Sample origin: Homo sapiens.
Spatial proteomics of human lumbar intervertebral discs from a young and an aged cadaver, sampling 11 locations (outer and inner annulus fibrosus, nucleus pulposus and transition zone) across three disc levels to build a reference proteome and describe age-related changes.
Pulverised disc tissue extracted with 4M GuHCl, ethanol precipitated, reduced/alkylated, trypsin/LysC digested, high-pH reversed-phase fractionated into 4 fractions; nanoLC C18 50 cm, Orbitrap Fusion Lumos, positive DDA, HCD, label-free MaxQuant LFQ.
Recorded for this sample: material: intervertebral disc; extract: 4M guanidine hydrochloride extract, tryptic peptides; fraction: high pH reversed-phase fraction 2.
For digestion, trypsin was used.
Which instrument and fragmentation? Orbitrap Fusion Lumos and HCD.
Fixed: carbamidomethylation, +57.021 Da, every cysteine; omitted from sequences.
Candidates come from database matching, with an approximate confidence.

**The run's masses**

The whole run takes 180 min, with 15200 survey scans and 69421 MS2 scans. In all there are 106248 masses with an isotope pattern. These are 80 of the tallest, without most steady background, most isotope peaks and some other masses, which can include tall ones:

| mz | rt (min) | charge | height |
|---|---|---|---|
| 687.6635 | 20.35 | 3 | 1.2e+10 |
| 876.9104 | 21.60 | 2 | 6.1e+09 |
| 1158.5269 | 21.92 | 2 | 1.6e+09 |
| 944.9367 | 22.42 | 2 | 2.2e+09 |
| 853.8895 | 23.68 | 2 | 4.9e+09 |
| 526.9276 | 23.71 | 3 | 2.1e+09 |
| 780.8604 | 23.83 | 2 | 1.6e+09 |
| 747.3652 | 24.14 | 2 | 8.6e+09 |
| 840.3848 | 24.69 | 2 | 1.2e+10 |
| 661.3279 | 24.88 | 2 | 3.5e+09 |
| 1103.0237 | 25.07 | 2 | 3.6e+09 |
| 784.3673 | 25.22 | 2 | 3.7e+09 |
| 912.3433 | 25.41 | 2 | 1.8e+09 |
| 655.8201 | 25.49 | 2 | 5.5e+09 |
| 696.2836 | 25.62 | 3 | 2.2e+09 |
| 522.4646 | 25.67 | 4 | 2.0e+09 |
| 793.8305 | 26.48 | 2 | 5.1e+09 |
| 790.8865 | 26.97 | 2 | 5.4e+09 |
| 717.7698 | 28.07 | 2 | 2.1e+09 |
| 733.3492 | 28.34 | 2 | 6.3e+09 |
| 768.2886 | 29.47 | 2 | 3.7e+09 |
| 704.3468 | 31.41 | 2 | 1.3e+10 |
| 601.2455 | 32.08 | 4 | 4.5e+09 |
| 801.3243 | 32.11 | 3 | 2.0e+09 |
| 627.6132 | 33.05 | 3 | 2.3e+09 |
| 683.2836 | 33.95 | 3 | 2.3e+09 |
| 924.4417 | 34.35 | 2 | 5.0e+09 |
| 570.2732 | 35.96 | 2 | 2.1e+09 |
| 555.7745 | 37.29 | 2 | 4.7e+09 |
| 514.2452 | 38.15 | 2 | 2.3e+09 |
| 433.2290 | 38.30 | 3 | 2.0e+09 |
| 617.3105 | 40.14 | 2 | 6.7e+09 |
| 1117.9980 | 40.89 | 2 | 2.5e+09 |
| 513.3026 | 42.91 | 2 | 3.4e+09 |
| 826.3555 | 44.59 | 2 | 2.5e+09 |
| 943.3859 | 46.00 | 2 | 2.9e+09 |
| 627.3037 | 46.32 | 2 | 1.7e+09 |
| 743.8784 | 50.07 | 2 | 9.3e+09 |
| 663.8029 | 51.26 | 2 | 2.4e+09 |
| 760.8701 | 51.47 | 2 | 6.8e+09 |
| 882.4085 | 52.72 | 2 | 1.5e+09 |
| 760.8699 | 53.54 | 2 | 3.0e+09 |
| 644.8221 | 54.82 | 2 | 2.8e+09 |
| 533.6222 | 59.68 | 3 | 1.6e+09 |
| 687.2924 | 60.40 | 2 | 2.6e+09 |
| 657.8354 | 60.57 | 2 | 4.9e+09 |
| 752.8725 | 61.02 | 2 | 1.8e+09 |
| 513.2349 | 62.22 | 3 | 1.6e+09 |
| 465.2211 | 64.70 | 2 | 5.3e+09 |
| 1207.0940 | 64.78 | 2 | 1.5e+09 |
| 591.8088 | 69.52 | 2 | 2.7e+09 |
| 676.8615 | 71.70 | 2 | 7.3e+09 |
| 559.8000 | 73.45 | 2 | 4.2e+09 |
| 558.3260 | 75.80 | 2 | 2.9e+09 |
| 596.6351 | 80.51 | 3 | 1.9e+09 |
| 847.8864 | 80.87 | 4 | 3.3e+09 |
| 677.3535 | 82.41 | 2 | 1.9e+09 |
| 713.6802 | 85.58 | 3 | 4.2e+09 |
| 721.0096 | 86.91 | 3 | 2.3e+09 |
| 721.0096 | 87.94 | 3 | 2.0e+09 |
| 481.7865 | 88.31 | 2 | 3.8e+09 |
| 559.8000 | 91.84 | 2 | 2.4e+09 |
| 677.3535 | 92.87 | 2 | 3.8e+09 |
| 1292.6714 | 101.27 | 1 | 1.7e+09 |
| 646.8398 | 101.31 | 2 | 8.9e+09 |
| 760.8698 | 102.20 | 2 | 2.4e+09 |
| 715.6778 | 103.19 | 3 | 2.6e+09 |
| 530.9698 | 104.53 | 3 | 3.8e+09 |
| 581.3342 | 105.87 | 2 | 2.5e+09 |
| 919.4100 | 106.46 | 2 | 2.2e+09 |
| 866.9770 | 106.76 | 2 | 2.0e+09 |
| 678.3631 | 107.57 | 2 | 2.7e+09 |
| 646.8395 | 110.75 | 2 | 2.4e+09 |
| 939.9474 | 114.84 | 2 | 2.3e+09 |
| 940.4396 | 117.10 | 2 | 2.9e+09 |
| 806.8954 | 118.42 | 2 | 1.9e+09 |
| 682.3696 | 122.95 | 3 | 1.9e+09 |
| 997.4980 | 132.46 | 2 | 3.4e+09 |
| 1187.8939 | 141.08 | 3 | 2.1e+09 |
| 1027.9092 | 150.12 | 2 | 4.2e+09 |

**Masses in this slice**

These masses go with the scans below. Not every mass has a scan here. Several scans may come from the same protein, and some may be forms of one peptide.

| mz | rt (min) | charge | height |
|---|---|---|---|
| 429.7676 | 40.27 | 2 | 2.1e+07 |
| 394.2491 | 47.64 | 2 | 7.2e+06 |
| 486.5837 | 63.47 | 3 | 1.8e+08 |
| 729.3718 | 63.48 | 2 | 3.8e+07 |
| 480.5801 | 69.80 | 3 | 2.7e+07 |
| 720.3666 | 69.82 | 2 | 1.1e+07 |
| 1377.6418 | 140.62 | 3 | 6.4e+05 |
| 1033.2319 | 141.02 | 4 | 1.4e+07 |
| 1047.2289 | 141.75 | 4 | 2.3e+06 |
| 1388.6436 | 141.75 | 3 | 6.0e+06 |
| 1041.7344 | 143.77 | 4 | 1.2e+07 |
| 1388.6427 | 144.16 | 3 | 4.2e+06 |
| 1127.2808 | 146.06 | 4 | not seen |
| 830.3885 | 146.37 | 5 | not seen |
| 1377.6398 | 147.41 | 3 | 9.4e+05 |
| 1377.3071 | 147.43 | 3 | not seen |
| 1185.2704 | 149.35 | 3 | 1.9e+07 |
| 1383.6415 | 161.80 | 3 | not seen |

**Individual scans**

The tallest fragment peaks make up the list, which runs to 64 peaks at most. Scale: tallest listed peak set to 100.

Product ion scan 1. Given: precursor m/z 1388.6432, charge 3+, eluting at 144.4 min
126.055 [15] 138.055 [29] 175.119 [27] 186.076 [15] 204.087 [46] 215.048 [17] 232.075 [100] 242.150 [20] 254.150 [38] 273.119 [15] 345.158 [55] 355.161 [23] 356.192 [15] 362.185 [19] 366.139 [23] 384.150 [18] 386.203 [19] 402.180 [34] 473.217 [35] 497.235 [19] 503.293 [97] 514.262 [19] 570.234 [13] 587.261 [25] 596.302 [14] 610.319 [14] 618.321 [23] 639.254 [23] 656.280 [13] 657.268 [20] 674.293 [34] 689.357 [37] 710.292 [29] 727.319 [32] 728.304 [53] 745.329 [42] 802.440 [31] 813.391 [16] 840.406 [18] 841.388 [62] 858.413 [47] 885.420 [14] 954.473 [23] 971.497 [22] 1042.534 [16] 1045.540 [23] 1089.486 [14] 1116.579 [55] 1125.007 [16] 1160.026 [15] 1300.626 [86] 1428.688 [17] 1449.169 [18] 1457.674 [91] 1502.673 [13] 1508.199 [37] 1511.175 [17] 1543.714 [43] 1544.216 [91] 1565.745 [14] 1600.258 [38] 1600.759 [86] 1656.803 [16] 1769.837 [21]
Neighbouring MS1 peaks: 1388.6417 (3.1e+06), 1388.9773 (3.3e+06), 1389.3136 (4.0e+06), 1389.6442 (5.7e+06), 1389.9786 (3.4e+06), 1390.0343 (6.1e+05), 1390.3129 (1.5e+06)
What it could be: {"ACLQNSAIIATP[+15.9949]EQLQAAYEDGFHQCDAGWLADQTVR": 0.30, "none of these": 0.70}
Annotation:
175.12,y1
232.08,b2
242.15,int LQ
273.12,int NSA
345.16,b3
356.19,int LQN
386.20,int NSAI
402.18,int CLQ
473.22,b4
503.29,y4
570.23,b5-NH3
587.26,b5
618.32,y5
656.28,b6-H2O
657.27,b6-NH3
674.29,b6
689.36,y6
727.32,b7-H2O
728.30,b7-NH3
745.33,b7
802.44,y7
840.41,b8-H2O
841.39,b8-NH3
858.41,b8
954.47,b9-NH3
971.50,b9
1042.53,b10
1045.54,y9
1116.58,y10
1502.67,y13-NH3
1511.18,y26++

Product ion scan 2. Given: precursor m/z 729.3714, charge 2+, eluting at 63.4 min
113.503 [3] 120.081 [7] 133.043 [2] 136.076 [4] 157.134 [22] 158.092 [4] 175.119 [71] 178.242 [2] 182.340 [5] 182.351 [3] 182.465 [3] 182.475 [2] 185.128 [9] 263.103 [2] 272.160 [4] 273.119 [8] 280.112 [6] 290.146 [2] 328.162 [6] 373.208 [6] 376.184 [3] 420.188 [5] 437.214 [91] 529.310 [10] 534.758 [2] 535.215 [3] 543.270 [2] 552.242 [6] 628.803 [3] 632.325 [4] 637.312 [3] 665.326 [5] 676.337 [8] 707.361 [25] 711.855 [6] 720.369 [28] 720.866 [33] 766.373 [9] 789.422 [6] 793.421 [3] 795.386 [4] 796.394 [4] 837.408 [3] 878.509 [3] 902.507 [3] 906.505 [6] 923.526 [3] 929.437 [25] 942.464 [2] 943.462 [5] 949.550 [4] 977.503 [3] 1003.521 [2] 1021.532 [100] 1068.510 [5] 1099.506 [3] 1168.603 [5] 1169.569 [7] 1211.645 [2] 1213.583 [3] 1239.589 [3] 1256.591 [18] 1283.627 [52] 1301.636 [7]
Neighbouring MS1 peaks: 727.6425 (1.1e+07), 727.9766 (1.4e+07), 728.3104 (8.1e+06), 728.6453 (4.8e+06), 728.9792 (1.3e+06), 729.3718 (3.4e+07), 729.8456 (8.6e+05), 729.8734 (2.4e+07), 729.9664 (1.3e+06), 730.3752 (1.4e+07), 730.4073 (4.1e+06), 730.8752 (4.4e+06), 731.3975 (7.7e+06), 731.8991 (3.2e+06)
What it could be: {"AISTRYTLDFDR": 0.99}
Annotation:
120.08,imm(F)
136.08,imm(Y)
157.13,a2
158.09,y1-NH3
175.12,y1
185.13,b2
263.10,int DF
272.16,b3
273.12,y2-NH3
290.15,y2
373.21,b4
376.18,int LDF
420.19,y3-NH3
437.21,y3
529.31,b5
534.76,y8-NH3++
535.22,y4-NH3
543.27,y8++
552.24,y4
628.80,y10-NH3++
637.31,y10++
665.33,y5
720.37,precursor-H2O++
720.87,precursor-NH3++
766.37,y6
793.42,b7
878.51,a8
906.51,b8
929.44,y7
1003.52,b9-H2O
1021.53,b9
1068.51,y8-NH3
1168.60,b10
1169.57,y9-NH3
1256.59,y10-NH3
1283.63,b11

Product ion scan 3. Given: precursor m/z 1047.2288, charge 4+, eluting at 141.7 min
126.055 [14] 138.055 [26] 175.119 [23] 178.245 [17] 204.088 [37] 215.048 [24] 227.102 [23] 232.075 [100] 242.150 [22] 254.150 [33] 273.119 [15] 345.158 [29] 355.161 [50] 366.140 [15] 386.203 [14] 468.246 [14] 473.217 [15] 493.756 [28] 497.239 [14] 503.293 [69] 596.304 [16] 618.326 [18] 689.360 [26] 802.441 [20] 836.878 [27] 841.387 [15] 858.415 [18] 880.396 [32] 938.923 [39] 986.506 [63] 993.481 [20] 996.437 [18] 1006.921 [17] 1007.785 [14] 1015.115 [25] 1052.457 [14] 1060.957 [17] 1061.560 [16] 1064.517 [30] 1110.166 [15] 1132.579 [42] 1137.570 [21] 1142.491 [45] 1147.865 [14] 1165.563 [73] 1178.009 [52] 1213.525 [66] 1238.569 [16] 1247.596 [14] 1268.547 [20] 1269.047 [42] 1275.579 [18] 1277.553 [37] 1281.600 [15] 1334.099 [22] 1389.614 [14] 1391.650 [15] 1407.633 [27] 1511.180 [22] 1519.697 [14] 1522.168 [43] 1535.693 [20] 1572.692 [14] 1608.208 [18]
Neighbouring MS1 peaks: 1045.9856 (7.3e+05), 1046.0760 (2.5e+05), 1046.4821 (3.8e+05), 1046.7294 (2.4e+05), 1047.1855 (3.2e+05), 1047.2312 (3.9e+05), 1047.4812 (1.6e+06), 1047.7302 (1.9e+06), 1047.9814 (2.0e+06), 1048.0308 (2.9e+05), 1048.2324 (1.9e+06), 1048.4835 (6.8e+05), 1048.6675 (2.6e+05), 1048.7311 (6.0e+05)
What it could be: not identified

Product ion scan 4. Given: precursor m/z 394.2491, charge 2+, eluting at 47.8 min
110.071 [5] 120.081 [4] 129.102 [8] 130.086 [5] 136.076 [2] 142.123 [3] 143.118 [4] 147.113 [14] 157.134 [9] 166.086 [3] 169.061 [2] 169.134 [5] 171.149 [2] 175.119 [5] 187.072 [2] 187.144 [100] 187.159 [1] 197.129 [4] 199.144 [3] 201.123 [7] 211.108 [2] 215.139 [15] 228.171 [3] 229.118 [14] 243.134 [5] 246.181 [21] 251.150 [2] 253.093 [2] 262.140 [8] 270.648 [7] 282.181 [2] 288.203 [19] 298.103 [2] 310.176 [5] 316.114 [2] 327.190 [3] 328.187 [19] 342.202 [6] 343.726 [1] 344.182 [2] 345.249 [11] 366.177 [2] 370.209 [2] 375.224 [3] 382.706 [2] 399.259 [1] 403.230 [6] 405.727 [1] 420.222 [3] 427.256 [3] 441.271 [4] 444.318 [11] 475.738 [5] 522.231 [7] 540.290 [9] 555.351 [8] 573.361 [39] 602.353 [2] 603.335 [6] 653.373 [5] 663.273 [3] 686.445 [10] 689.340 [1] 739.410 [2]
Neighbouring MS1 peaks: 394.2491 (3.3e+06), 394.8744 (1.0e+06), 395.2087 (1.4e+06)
What it could be: {"TLEVVVK": 0.99}
Annotation:
129.10,y1-H2O
130.09,y1-NH3
147.11,y1
171.15,int VV-CO
187.14,a2
197.13,b2-H2O
199.14,int VV
201.12,int EV-CO
211.11,int EV-H2O
215.14,b2
228.17,y2-H2O
229.12,int EV
243.13,int LE
246.18,y2
310.18,int EVV-H2O
328.19,int EVV
342.20,int LEV
343.73,y6++
344.18,b3
345.25,y3
427.26,int EVVV
441.27,int LEVV
444.32,y4
555.35,y5-H2O
573.36,y5
686.45,y6

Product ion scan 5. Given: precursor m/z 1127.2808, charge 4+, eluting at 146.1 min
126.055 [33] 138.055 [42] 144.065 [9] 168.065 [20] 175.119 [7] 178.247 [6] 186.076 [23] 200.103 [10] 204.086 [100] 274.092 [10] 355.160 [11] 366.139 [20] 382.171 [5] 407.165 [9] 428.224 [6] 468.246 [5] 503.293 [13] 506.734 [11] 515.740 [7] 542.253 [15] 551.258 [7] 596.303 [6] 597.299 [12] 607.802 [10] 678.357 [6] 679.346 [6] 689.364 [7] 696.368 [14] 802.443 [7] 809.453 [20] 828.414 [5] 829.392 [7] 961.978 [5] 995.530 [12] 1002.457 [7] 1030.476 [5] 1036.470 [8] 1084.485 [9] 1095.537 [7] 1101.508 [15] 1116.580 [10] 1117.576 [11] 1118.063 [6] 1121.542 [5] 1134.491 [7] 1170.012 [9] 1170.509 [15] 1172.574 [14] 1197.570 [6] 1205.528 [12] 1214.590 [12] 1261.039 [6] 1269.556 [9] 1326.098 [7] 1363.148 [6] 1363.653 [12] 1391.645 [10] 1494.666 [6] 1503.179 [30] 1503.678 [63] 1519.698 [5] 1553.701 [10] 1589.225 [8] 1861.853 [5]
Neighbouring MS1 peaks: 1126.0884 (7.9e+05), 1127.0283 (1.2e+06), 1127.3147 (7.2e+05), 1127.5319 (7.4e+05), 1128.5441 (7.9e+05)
What it could be: {"AQRACLQN[+0.9840]SAIIATPEQLQAAYEDGFHQCDAGWLADQTVR picked at isotope +2": 0.65, "AQRACLQ[+0.9840]NSAIIATPEQLQAAYEDGFHQCDAGWLADQTVR picked at isotope +2": 0.10, "AQ[+0.9840]RACLQNSAIIATPEQLQAAYEDGFHQCDAGWLADQTVR picked at isotope +2": 0.10}
Annotation (first sequence):
175.12,y1
200.10,b2
355.16,int PEQ
468.25,int PEQL
503.29,y4
506.73,b9-H2O++
515.74,b9++
542.25,b10-H2O++
551.26,b10++
596.30,int PEQLQ
607.80,b11++
689.36,y6
802.44,y7
828.41,b7
1002.46,y26+++
1030.48,b9
1084.49,b10-NH3
1101.51,b10
1116.58,y10
1117.58,y10 isotope
1134.49,y19++
1170.01,y20++
1170.51,y20++ isotope
1197.57,b11-NH3
1205.53,y21++
1214.59,b11
1261.04,y22-NH3++
1269.56,y22++
1326.10,y23++
1391.65,y12
1494.67,y26-NH3++
1503.18,y26++
1503.68,y26++ isotope
1519.70,y13
1553.70,y27++
1589.23,y28++

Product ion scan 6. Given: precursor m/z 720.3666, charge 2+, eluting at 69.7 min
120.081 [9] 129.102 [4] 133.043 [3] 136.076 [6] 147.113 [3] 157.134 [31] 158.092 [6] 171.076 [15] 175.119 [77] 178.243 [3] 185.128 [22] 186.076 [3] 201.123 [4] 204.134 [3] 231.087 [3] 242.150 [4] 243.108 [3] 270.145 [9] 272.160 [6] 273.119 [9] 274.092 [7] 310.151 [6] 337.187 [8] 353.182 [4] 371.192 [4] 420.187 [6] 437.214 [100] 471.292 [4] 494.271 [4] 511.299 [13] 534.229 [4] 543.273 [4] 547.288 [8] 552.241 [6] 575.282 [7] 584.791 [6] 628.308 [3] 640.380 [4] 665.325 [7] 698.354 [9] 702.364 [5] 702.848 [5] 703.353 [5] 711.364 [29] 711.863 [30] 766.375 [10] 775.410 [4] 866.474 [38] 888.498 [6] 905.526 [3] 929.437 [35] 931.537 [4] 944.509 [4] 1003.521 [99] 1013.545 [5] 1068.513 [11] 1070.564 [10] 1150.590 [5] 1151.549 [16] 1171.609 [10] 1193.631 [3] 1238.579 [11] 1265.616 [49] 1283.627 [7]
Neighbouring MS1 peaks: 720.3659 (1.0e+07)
Against scan 2, the neutral mass is about 18.01 Da lighter. The peaks in common include scan 2's b3, y1, y3, y4, y5, y6, y7 and y8++. Moved by the same mass: that scan's b5 to 511.30, b7 to 775.41, b8 to 888.50, b9 to 1003.52, b10 to 1150.59.
What it could be: {"AIST[-18.0106]RYTLDFDR": 0.90}
Annotation:
120.08,imm(F)
136.08,imm(Y)
157.13,a2
158.09,y1-NH3
171.08,int ST[-18.0106]
175.12,y1
185.13,b2
201.12,int IS
272.16,b3
273.12,y2-NH3
337.19,b4-H2O
420.19,y3-NH3
437.21,y3
494.27,b5-NH3
511.30,b5
534.23,y4-H2O
543.27,y8++
552.24,y4
584.79,y9++
628.31,y10++
665.33,y5
711.36,precursor-H2O++
711.86,precursor-H2O++ isotope
766.38,y6
775.41,b7
888.50,b8
929.44,y7
1003.52,b9
1068.51,y8-NH3
1150.59,b10
1151.55,y9-NH3
1238.58,y10-NH3
1265.62,b11

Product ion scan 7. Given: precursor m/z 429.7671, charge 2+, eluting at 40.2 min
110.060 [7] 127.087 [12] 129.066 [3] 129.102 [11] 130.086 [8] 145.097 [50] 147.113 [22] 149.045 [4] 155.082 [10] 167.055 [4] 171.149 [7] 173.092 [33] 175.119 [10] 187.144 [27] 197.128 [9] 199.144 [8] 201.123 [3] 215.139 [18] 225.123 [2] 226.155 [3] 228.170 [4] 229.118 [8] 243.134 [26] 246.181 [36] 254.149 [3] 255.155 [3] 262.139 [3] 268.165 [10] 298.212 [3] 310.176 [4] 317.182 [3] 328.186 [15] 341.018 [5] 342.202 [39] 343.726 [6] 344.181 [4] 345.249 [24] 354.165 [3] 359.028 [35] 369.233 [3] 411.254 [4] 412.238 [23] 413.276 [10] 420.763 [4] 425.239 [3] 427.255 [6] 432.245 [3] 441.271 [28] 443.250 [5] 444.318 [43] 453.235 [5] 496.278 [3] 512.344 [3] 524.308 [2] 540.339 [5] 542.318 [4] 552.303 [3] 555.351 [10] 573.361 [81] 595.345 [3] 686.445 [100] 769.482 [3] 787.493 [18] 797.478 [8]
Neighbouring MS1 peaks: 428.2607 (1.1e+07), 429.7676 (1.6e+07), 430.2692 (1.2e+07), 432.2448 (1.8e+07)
Against scan 4, the neutral mass is about 71.04 Da heavier. Shared peaks include that scan's y1, y2, y3, y4, y5, y6 and y6++.
What it could be: {"ATLEVVVK": 0.99}
Annotation:
129.10,y1-H2O
130.09,y1-NH3
145.10,a2
147.11,y1
155.08,b2-H2O
171.15,int VV-CO
173.09,b2
187.14,int TL-CO
197.13,int TL-H2O
199.14,int VV
201.12,int EV-CO
215.14,int TL
225.12,int LE-H2O
228.17,y2-H2O
229.12,int EV
243.13,int LE
246.18,y2
268.17,b3-H2O
298.21,int VVV
310.18,int EVV-H2O
328.19,int EVV
342.20,int LEV
343.73,y6++
344.18,int TLE
345.25,y3
420.76,precursor-H2O++
427.26,int EVVV
441.27,int LEVV
443.25,int TLEV
444.32,y4
496.28,b5-H2O
555.35,y5-H2O
573.36,y5
595.35,b6-H2O
686.45,y6
769.48,y7-H2O
787.49,y7

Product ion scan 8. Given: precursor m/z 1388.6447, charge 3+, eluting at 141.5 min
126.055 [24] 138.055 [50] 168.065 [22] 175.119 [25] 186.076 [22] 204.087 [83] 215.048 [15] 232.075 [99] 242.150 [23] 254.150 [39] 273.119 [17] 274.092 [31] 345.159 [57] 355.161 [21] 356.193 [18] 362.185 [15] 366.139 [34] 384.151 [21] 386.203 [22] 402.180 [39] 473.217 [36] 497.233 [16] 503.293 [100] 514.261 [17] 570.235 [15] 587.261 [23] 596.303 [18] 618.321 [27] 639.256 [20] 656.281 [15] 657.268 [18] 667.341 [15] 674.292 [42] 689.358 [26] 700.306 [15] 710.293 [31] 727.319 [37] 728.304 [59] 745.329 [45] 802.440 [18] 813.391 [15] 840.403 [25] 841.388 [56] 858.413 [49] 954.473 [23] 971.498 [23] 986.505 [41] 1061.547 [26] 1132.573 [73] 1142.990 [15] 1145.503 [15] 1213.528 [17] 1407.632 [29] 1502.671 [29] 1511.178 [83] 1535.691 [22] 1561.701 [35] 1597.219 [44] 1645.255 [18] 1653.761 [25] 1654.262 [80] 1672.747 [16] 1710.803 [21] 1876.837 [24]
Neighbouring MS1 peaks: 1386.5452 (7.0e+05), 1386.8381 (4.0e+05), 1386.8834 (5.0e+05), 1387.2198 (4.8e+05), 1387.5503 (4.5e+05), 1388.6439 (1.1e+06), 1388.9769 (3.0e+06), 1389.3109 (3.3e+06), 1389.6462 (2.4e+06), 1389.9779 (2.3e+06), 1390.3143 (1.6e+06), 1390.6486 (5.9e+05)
What it could be: {"ACLQNSAIIATPEQLQAAYEDGFHQCDAGW[+15.9949]LADQTVR": 0.75, "none of these": 0.25}
Annotation:
175.12,y1
232.08,b2
242.15,int LQ
273.12,int NSA
345.16,b3
355.16,int PEQ
356.19,int LQN
386.20,int NSAI
402.18,int CLQ
473.22,b4
503.29,y4
570.24,b5-NH3
587.26,b5
596.30,int PEQLQ
618.32,y5
656.28,b6-H2O
657.27,b6-NH3
667.34,int PEQLQA
674.29,b6
689.36,y6
727.32,b7-H2O
728.30,b7-NH3
745.33,b7
802.44,y7
840.40,b8-H2O
841.39,b8-NH3
858.41,b8
954.47,b9-NH3
971.50,b9
986.51,y8-H2O
1132.57,y10
1213.53,y21++
1407.63,y12
1502.67,y26-NH3++
1511.18,y26++
1535.69,y13
1561.70,y27++
1597.22,y28++
1645.26,y29-NH3++
1653.76,y29++
1654.26,y29++ isotope
1672.75,y14
1876.84,y16

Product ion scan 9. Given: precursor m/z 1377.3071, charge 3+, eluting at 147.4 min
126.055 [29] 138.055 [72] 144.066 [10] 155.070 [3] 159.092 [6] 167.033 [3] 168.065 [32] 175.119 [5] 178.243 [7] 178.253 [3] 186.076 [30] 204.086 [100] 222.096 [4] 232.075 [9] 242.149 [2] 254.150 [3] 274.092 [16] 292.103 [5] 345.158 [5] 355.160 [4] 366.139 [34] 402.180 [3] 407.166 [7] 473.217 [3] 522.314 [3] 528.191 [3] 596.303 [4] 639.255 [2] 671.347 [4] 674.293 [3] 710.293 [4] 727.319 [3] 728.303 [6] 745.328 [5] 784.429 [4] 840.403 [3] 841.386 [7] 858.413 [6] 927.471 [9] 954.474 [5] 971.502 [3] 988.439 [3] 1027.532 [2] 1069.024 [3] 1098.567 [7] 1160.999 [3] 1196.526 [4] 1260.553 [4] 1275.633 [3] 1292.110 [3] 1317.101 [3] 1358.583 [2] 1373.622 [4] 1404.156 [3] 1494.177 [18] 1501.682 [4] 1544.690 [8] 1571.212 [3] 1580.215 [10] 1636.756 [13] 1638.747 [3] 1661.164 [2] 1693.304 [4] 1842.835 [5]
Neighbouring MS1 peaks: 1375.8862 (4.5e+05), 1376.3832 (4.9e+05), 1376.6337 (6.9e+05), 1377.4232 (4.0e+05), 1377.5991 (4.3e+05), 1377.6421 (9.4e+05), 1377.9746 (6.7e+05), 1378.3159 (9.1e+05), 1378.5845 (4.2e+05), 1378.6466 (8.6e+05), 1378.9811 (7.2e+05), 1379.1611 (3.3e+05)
What it could be: {"ACLQNSAIIATPEQLQAAYEDGFHQCDAGWLADQT[-18.0106]VR": 0.45, "ACLQNSAIIATPEQLQAAYEDGFHQCDAGWLAD[-18.0106]QTVR": 0.40, "none of these": 0.15}
These differ only in where the modification sits.
Annotation (first sequence):
159.09,imm(W)
175.12,y1
232.08,b2
345.16,b3
355.16,int PEQ
402.18,int CLQ
473.22,b4
596.30,int PEQLQ
671.35,y6
674.29,b6
727.32,b7-H2O
728.30,b7-NH3
745.33,b7
784.43,y7
840.40,b8-H2O
841.39,b8-NH3
858.41,b8
954.47,b9-NH3
971.50,b9
1027.53,y9
1098.57,y10
1161.00,y20++
1196.53,y21++
1260.55,y22++
1317.10,y23++
1373.62,y12
1494.18,y26++
1501.68,y13
1544.69,y27++
1571.21,y28-H2O++
1580.22,y28++
1636.76,y29++
1638.75,y14
1693.30,y30++
1842.84,y16

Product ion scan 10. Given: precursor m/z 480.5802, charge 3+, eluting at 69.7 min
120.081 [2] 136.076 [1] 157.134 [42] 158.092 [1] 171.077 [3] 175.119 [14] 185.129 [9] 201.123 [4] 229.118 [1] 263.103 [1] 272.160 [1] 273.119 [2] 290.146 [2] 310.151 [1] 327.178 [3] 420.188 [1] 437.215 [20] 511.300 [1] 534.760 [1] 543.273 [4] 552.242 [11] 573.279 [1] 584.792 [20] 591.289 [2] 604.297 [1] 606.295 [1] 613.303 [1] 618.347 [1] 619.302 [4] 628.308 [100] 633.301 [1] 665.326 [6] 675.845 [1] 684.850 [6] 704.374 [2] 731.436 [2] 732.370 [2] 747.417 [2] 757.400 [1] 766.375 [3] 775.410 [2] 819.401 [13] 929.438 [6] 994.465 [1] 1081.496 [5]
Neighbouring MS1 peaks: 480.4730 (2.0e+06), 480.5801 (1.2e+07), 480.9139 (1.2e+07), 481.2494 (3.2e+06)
Same neutral mass as scan 6, in a different charge state and at about the same time. Recurring here: that scan's y3, y4, y5, y6, y7, y8++, y9++ and y10++.
What it could be: {"AIST[-18.0106]RYTLDFDR": 0.90}
Annotation:
120.08,imm(F)
136.08,imm(Y)
157.13,a2
158.09,y1-NH3
171.08,int ST[-18.0106]
175.12,y1
185.13,b2
201.12,int IS
229.12,int LD
263.10,int DF
272.16,b3
273.12,y2-NH3
290.15,y2
327.18,int ST[-18.0106]R
420.19,y3-NH3
437.22,y3
511.30,b5
534.76,y8-NH3++
543.27,y8++
552.24,y4
584.79,y9++
619.30,y10-H2O++
628.31,y10++
665.33,y5
675.85,y11-H2O++
684.85,y11++
747.42,a7
757.40,b7-H2O
766.38,y6
775.41,b7
929.44,y7

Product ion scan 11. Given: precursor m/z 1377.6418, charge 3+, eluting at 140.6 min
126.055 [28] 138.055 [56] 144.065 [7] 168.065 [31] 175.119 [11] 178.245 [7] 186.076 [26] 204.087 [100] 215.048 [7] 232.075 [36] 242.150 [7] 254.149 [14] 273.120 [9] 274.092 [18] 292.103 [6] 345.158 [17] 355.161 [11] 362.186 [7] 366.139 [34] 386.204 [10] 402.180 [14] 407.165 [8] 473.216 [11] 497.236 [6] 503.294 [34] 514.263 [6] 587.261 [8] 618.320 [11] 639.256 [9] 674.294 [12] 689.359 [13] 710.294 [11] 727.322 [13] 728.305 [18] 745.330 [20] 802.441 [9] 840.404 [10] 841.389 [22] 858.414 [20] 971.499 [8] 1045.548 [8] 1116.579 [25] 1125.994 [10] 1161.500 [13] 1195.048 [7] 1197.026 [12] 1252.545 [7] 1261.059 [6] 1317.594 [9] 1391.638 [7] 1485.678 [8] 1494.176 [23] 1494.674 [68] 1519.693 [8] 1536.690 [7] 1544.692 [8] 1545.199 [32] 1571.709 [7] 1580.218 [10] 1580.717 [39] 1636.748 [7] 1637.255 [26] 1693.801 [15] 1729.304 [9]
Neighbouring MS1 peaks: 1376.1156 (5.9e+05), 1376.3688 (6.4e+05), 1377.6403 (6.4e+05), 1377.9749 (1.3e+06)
What it could be: unidentified

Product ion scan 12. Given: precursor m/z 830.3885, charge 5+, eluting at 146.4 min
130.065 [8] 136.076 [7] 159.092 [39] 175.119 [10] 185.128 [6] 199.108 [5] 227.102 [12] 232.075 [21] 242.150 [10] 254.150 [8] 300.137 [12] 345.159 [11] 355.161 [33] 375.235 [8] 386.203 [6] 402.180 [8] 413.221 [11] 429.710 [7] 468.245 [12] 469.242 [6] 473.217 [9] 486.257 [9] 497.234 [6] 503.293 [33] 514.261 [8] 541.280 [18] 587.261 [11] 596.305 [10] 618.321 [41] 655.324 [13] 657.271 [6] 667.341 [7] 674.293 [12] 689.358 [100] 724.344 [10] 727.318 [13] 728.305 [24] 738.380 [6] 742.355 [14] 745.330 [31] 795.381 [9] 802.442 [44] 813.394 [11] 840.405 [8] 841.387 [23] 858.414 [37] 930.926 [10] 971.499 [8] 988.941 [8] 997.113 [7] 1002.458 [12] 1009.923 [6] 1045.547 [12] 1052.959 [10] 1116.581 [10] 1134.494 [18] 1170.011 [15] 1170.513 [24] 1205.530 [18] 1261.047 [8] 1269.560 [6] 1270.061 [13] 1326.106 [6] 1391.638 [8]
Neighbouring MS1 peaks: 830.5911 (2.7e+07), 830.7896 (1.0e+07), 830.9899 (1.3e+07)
What it could be: {"ACLQNSAIIATPEQLQAAYEDGFHQCDAGWLADQTVR": 0.99}
Annotation:
136.08,imm(Y)
159.09,imm(W)
175.12,y1
185.13,int AI
199.11,int TP
227.10,int PE
232.08,b2
242.15,int LQ
345.16,b3
355.16,int PEQ
375.24,y3
386.20,int NSAI
402.18,int CLQ
468.25,int PEQL
473.22,b4
503.29,y4
587.26,b5
596.31,int PEQLQ
618.32,y5
657.27,b6-NH3
667.34,int PEQLQA
674.29,b6
689.36,y6
727.32,b7-H2O
728.31,b7-NH3
745.33,b7
802.44,y7
840.41,b8-H2O
841.39,b8-NH3
858.41,b8
930.93,y16++
971.50,b9
1002.46,y26+++
1045.55,y9
1052.96,y18++
1116.58,y10
1134.49,y19++
1170.01,y20++
1170.51,y20++ isotope
1205.53,y21++
1261.05,y22-NH3++
1269.56,y22++
1270.06,y22++ isotope
1326.11,y23++
1391.64,y12

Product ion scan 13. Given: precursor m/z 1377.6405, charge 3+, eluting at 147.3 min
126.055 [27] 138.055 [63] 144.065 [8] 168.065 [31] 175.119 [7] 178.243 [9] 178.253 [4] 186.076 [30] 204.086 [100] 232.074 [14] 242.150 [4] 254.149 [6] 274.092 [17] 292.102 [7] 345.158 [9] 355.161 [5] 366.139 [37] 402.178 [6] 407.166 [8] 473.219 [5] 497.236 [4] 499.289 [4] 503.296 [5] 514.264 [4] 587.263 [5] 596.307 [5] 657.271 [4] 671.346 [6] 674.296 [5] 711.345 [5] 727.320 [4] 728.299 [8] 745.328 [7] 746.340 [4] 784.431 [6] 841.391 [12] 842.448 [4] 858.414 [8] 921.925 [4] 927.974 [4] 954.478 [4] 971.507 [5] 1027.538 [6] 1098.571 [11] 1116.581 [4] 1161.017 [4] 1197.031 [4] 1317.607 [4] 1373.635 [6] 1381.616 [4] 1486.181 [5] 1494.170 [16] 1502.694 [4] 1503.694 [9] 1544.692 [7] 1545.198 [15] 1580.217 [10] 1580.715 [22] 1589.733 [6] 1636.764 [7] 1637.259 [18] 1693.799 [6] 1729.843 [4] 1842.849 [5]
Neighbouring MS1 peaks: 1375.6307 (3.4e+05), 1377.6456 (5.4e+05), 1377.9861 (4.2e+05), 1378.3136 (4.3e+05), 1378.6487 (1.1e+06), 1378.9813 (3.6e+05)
What it could be: unassigned

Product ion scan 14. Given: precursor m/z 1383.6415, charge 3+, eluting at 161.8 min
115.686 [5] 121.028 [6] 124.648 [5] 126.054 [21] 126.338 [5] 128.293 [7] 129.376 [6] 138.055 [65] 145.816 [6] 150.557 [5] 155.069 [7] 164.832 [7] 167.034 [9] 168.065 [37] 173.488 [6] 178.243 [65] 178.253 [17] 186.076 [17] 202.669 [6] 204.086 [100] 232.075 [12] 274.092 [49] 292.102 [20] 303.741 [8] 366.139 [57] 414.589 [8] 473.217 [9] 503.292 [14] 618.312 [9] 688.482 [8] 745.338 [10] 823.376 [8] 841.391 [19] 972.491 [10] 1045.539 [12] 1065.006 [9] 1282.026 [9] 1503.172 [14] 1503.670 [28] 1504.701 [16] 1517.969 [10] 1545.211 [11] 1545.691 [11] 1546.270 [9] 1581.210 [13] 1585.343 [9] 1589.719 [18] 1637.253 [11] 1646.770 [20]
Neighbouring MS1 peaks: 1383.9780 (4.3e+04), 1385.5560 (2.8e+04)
What it could be: {"ACLQNSAIIATPEQLQAAYEDGFHQ[+0.9840]CDAGWLADQTVR": 0.25, "ACLQNSAIIATPEQLQ[+0.9840]AAYEDGFHQCDAGWLADQTVR": 0.20, "ACLQNSAIIATPEQ[+0.9840]LQAAYEDGFHQCDAGWLADQTVR": 0.20, "ACLQNSAIIATPEQLQAAYEDGFHQCDAGWLADQTVR picked at isotope +1": 0.10, "none of these": 0.25}
Annotation (first sequence):
232.08,b2
473.22,b4
503.29,y4
618.31,y5
745.34,b7
841.39,b8-NH3
1045.54,y9
1503.67,y26++
1545.69,y27-NH3++
1581.21,b29++
1589.72,y28++
1637.25,y29-H2O++

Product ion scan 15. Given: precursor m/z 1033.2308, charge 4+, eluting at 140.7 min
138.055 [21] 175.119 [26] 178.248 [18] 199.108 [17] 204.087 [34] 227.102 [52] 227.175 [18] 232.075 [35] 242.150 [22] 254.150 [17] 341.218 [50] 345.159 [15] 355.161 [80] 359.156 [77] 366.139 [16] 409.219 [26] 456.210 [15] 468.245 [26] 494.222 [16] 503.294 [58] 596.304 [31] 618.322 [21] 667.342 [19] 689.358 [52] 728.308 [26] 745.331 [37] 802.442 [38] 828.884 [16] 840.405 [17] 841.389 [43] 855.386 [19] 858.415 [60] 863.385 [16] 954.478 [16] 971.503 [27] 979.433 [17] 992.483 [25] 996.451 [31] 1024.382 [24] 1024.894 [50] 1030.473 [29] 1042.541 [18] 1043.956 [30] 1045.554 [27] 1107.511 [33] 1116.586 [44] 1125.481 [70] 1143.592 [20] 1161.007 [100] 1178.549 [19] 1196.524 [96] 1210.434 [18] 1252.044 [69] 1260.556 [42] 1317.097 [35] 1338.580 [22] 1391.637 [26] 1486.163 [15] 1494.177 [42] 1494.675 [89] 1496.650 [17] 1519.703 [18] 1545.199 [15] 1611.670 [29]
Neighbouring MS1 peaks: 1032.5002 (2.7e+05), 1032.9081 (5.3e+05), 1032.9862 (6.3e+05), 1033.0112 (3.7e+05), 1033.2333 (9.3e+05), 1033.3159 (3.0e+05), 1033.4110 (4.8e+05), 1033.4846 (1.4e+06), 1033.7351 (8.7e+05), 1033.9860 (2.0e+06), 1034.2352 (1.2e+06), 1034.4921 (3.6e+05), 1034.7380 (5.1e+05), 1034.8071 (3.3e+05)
Compared with scan 12, this peptide measures about 18.01 Da lighter. Shared peaks include scan 12's b9, y1, y4, y5, y6, y7, y10 and y12. Shifted by that mass, divided by the ion's charge: that scan's y18++ to 1043.96, y19++ to 1125.48, y20++ to 1161.01, y21++ to 1196.52, y22++ to 1260.56.
What it could be: {"ACLQNSAIIATPEQLQAAYED[-18.0106]GFHQCDAGWLADQTVR": 0.85, "none of these": 0.15}
Annotation:
175.12,y1
199.11,int TP
227.10,int PE
227.18,int II
232.08,b2
242.15,int LQ
345.16,b3
355.16,int PEQ
456.21,int TPEQ
468.25,int PEQL
503.29,y4
596.30,int PEQLQ
618.32,y5
667.34,int PEQLQA
689.36,y6
728.31,b7-NH3
745.33,b7
802.44,y7
828.88,y14++
840.41,b8-H2O
841.39,b8-NH3
858.42,b8
954.48,b9-NH3
971.50,b9
979.43,y17++
996.45,y26+++
1042.54,b10
1043.96,y18++
1116.59,y10
1125.48,y19++
1143.59,b11
1161.01,y20++
1196.52,y21++
1252.04,y22-NH3++
1260.56,y22++
1317.10,y23++
1391.64,y12
1494.18,y26++
1494.68,y26++ isotope
1519.70,y13

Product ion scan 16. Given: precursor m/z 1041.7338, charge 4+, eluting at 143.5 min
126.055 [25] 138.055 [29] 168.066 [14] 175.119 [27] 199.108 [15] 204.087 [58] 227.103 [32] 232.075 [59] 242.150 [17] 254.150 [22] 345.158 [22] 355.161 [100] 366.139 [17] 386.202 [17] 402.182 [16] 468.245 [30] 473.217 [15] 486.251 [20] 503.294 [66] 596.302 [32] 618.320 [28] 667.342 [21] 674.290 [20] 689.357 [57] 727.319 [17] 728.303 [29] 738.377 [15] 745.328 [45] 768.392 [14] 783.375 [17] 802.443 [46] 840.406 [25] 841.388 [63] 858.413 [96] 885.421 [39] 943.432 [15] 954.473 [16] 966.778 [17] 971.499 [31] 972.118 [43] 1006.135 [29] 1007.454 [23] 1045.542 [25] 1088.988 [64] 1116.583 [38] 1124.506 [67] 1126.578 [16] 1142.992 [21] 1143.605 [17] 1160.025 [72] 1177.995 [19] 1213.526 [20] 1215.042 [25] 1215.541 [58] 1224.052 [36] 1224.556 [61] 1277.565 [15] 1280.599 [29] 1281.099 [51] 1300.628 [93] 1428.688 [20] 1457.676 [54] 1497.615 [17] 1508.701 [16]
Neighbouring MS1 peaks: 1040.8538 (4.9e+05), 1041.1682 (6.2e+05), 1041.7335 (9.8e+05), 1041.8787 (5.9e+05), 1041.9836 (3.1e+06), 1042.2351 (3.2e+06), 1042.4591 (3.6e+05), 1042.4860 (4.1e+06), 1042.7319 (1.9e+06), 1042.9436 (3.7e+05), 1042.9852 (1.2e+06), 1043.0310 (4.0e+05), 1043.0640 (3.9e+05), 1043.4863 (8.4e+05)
Compared with scan 12, this peptide measures about 16.00 Da heavier. Shared peaks include that scan's b9, y1, y4, y5, y6, y7, y9 and y10. Shifted by that mass, divided by the ion's charge: scan 12's y21++ to 1213.53, y22++ to 1277.57.
What it could be: {"ACLQNSAIIATPEQLQAAYEDGFH[+15.9949]QCDAGWLADQTVR": 0.60, "none of these": 0.40}
Annotation:
175.12,y1
232.08,b2
345.16,b3
355.16,int PEQ
386.20,int NSAI
402.18,int CLQ
468.25,int PEQL
473.22,b4
486.25,y8-NH3++
503.29,y4
596.30,int PEQLQ
618.32,y5
667.34,int PEQLQA
674.29,b6
689.36,y6
727.32,b7-H2O
728.30,b7-NH3
745.33,b7
802.44,y7
840.41,b8-H2O
841.39,b8-NH3
858.41,b8
954.47,b9-NH3
971.50,b9
1045.54,y9
1116.58,y10
1213.53,y21++
1277.57,y22++

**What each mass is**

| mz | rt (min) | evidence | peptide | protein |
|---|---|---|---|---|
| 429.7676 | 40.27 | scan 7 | ATLEVVVK | ACAN |
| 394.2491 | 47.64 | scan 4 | TLEVVVK | ACAN |
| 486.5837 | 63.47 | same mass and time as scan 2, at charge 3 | AISTRYTLDFDR | ACAN |
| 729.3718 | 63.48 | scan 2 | AISTRYTLDFDR | ACAN |
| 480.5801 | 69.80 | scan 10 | AIST[-18.0106]RYTLDFDR | ACAN |
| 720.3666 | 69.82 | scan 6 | AIST[-18.0106]RYTLDFDR | ACAN |
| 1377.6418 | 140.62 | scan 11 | unknown | - |
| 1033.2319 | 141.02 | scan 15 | ACLQNSAIIATPEQLQAAYED[-18.0106]GFHQCDAGWLADQTVR | ACAN |
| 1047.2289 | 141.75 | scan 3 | unknown | - |
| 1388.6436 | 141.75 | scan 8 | ACLQNSAIIATPEQLQAAYEDGFHQCDAGW[+15.9949]LADQTVR (uncertain) | ACAN, if the peptide is right |
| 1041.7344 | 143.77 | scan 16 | ACLQNSAIIATPEQLQAAYEDGFH[+15.9949]QCDAGWLADQTVR (uncertain) | ACAN, if the peptide is right |
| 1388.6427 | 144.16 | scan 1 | ACLQNSAIIATP[+15.9949]EQLQAAYEDGFHQCDAGWLADQTVR (only a guess) | ACAN, if the peptide is right |
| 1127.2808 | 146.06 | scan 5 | AQRACLQN[+0.9840]SAIIATPEQLQAAYEDGFHQCDAGWLADQTVR picked at isotope +2 (uncertain) | ACAN |
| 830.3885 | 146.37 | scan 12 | ACLQNSAIIATPEQLQAAYEDGFHQCDAGWLADQTVR | ACAN |
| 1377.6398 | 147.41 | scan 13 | unknown | - |
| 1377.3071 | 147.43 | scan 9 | ACLQNSAIIATPEQLQAAYEDGFHQCDAGWLADQT[-18.0106]VR (site uncertain) | ACAN |
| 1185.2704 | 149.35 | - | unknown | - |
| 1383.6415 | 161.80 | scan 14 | ACLQNSAIIATPEQLQAAYEDGFHQ[+0.9840]CDAGWLADQTVR (only a guess) | ACAN, if the peptide is right |

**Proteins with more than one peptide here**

- Scans 2, 4, 5, 6, 7, 9, 10, 12 and 15: 5 peptides of Aggrecan core protein (ACAN, P16112). These scans cover residues 144-151 and 159-210 of its 2530 residues. Scans 1, 8, 14 and 16 may belong here too.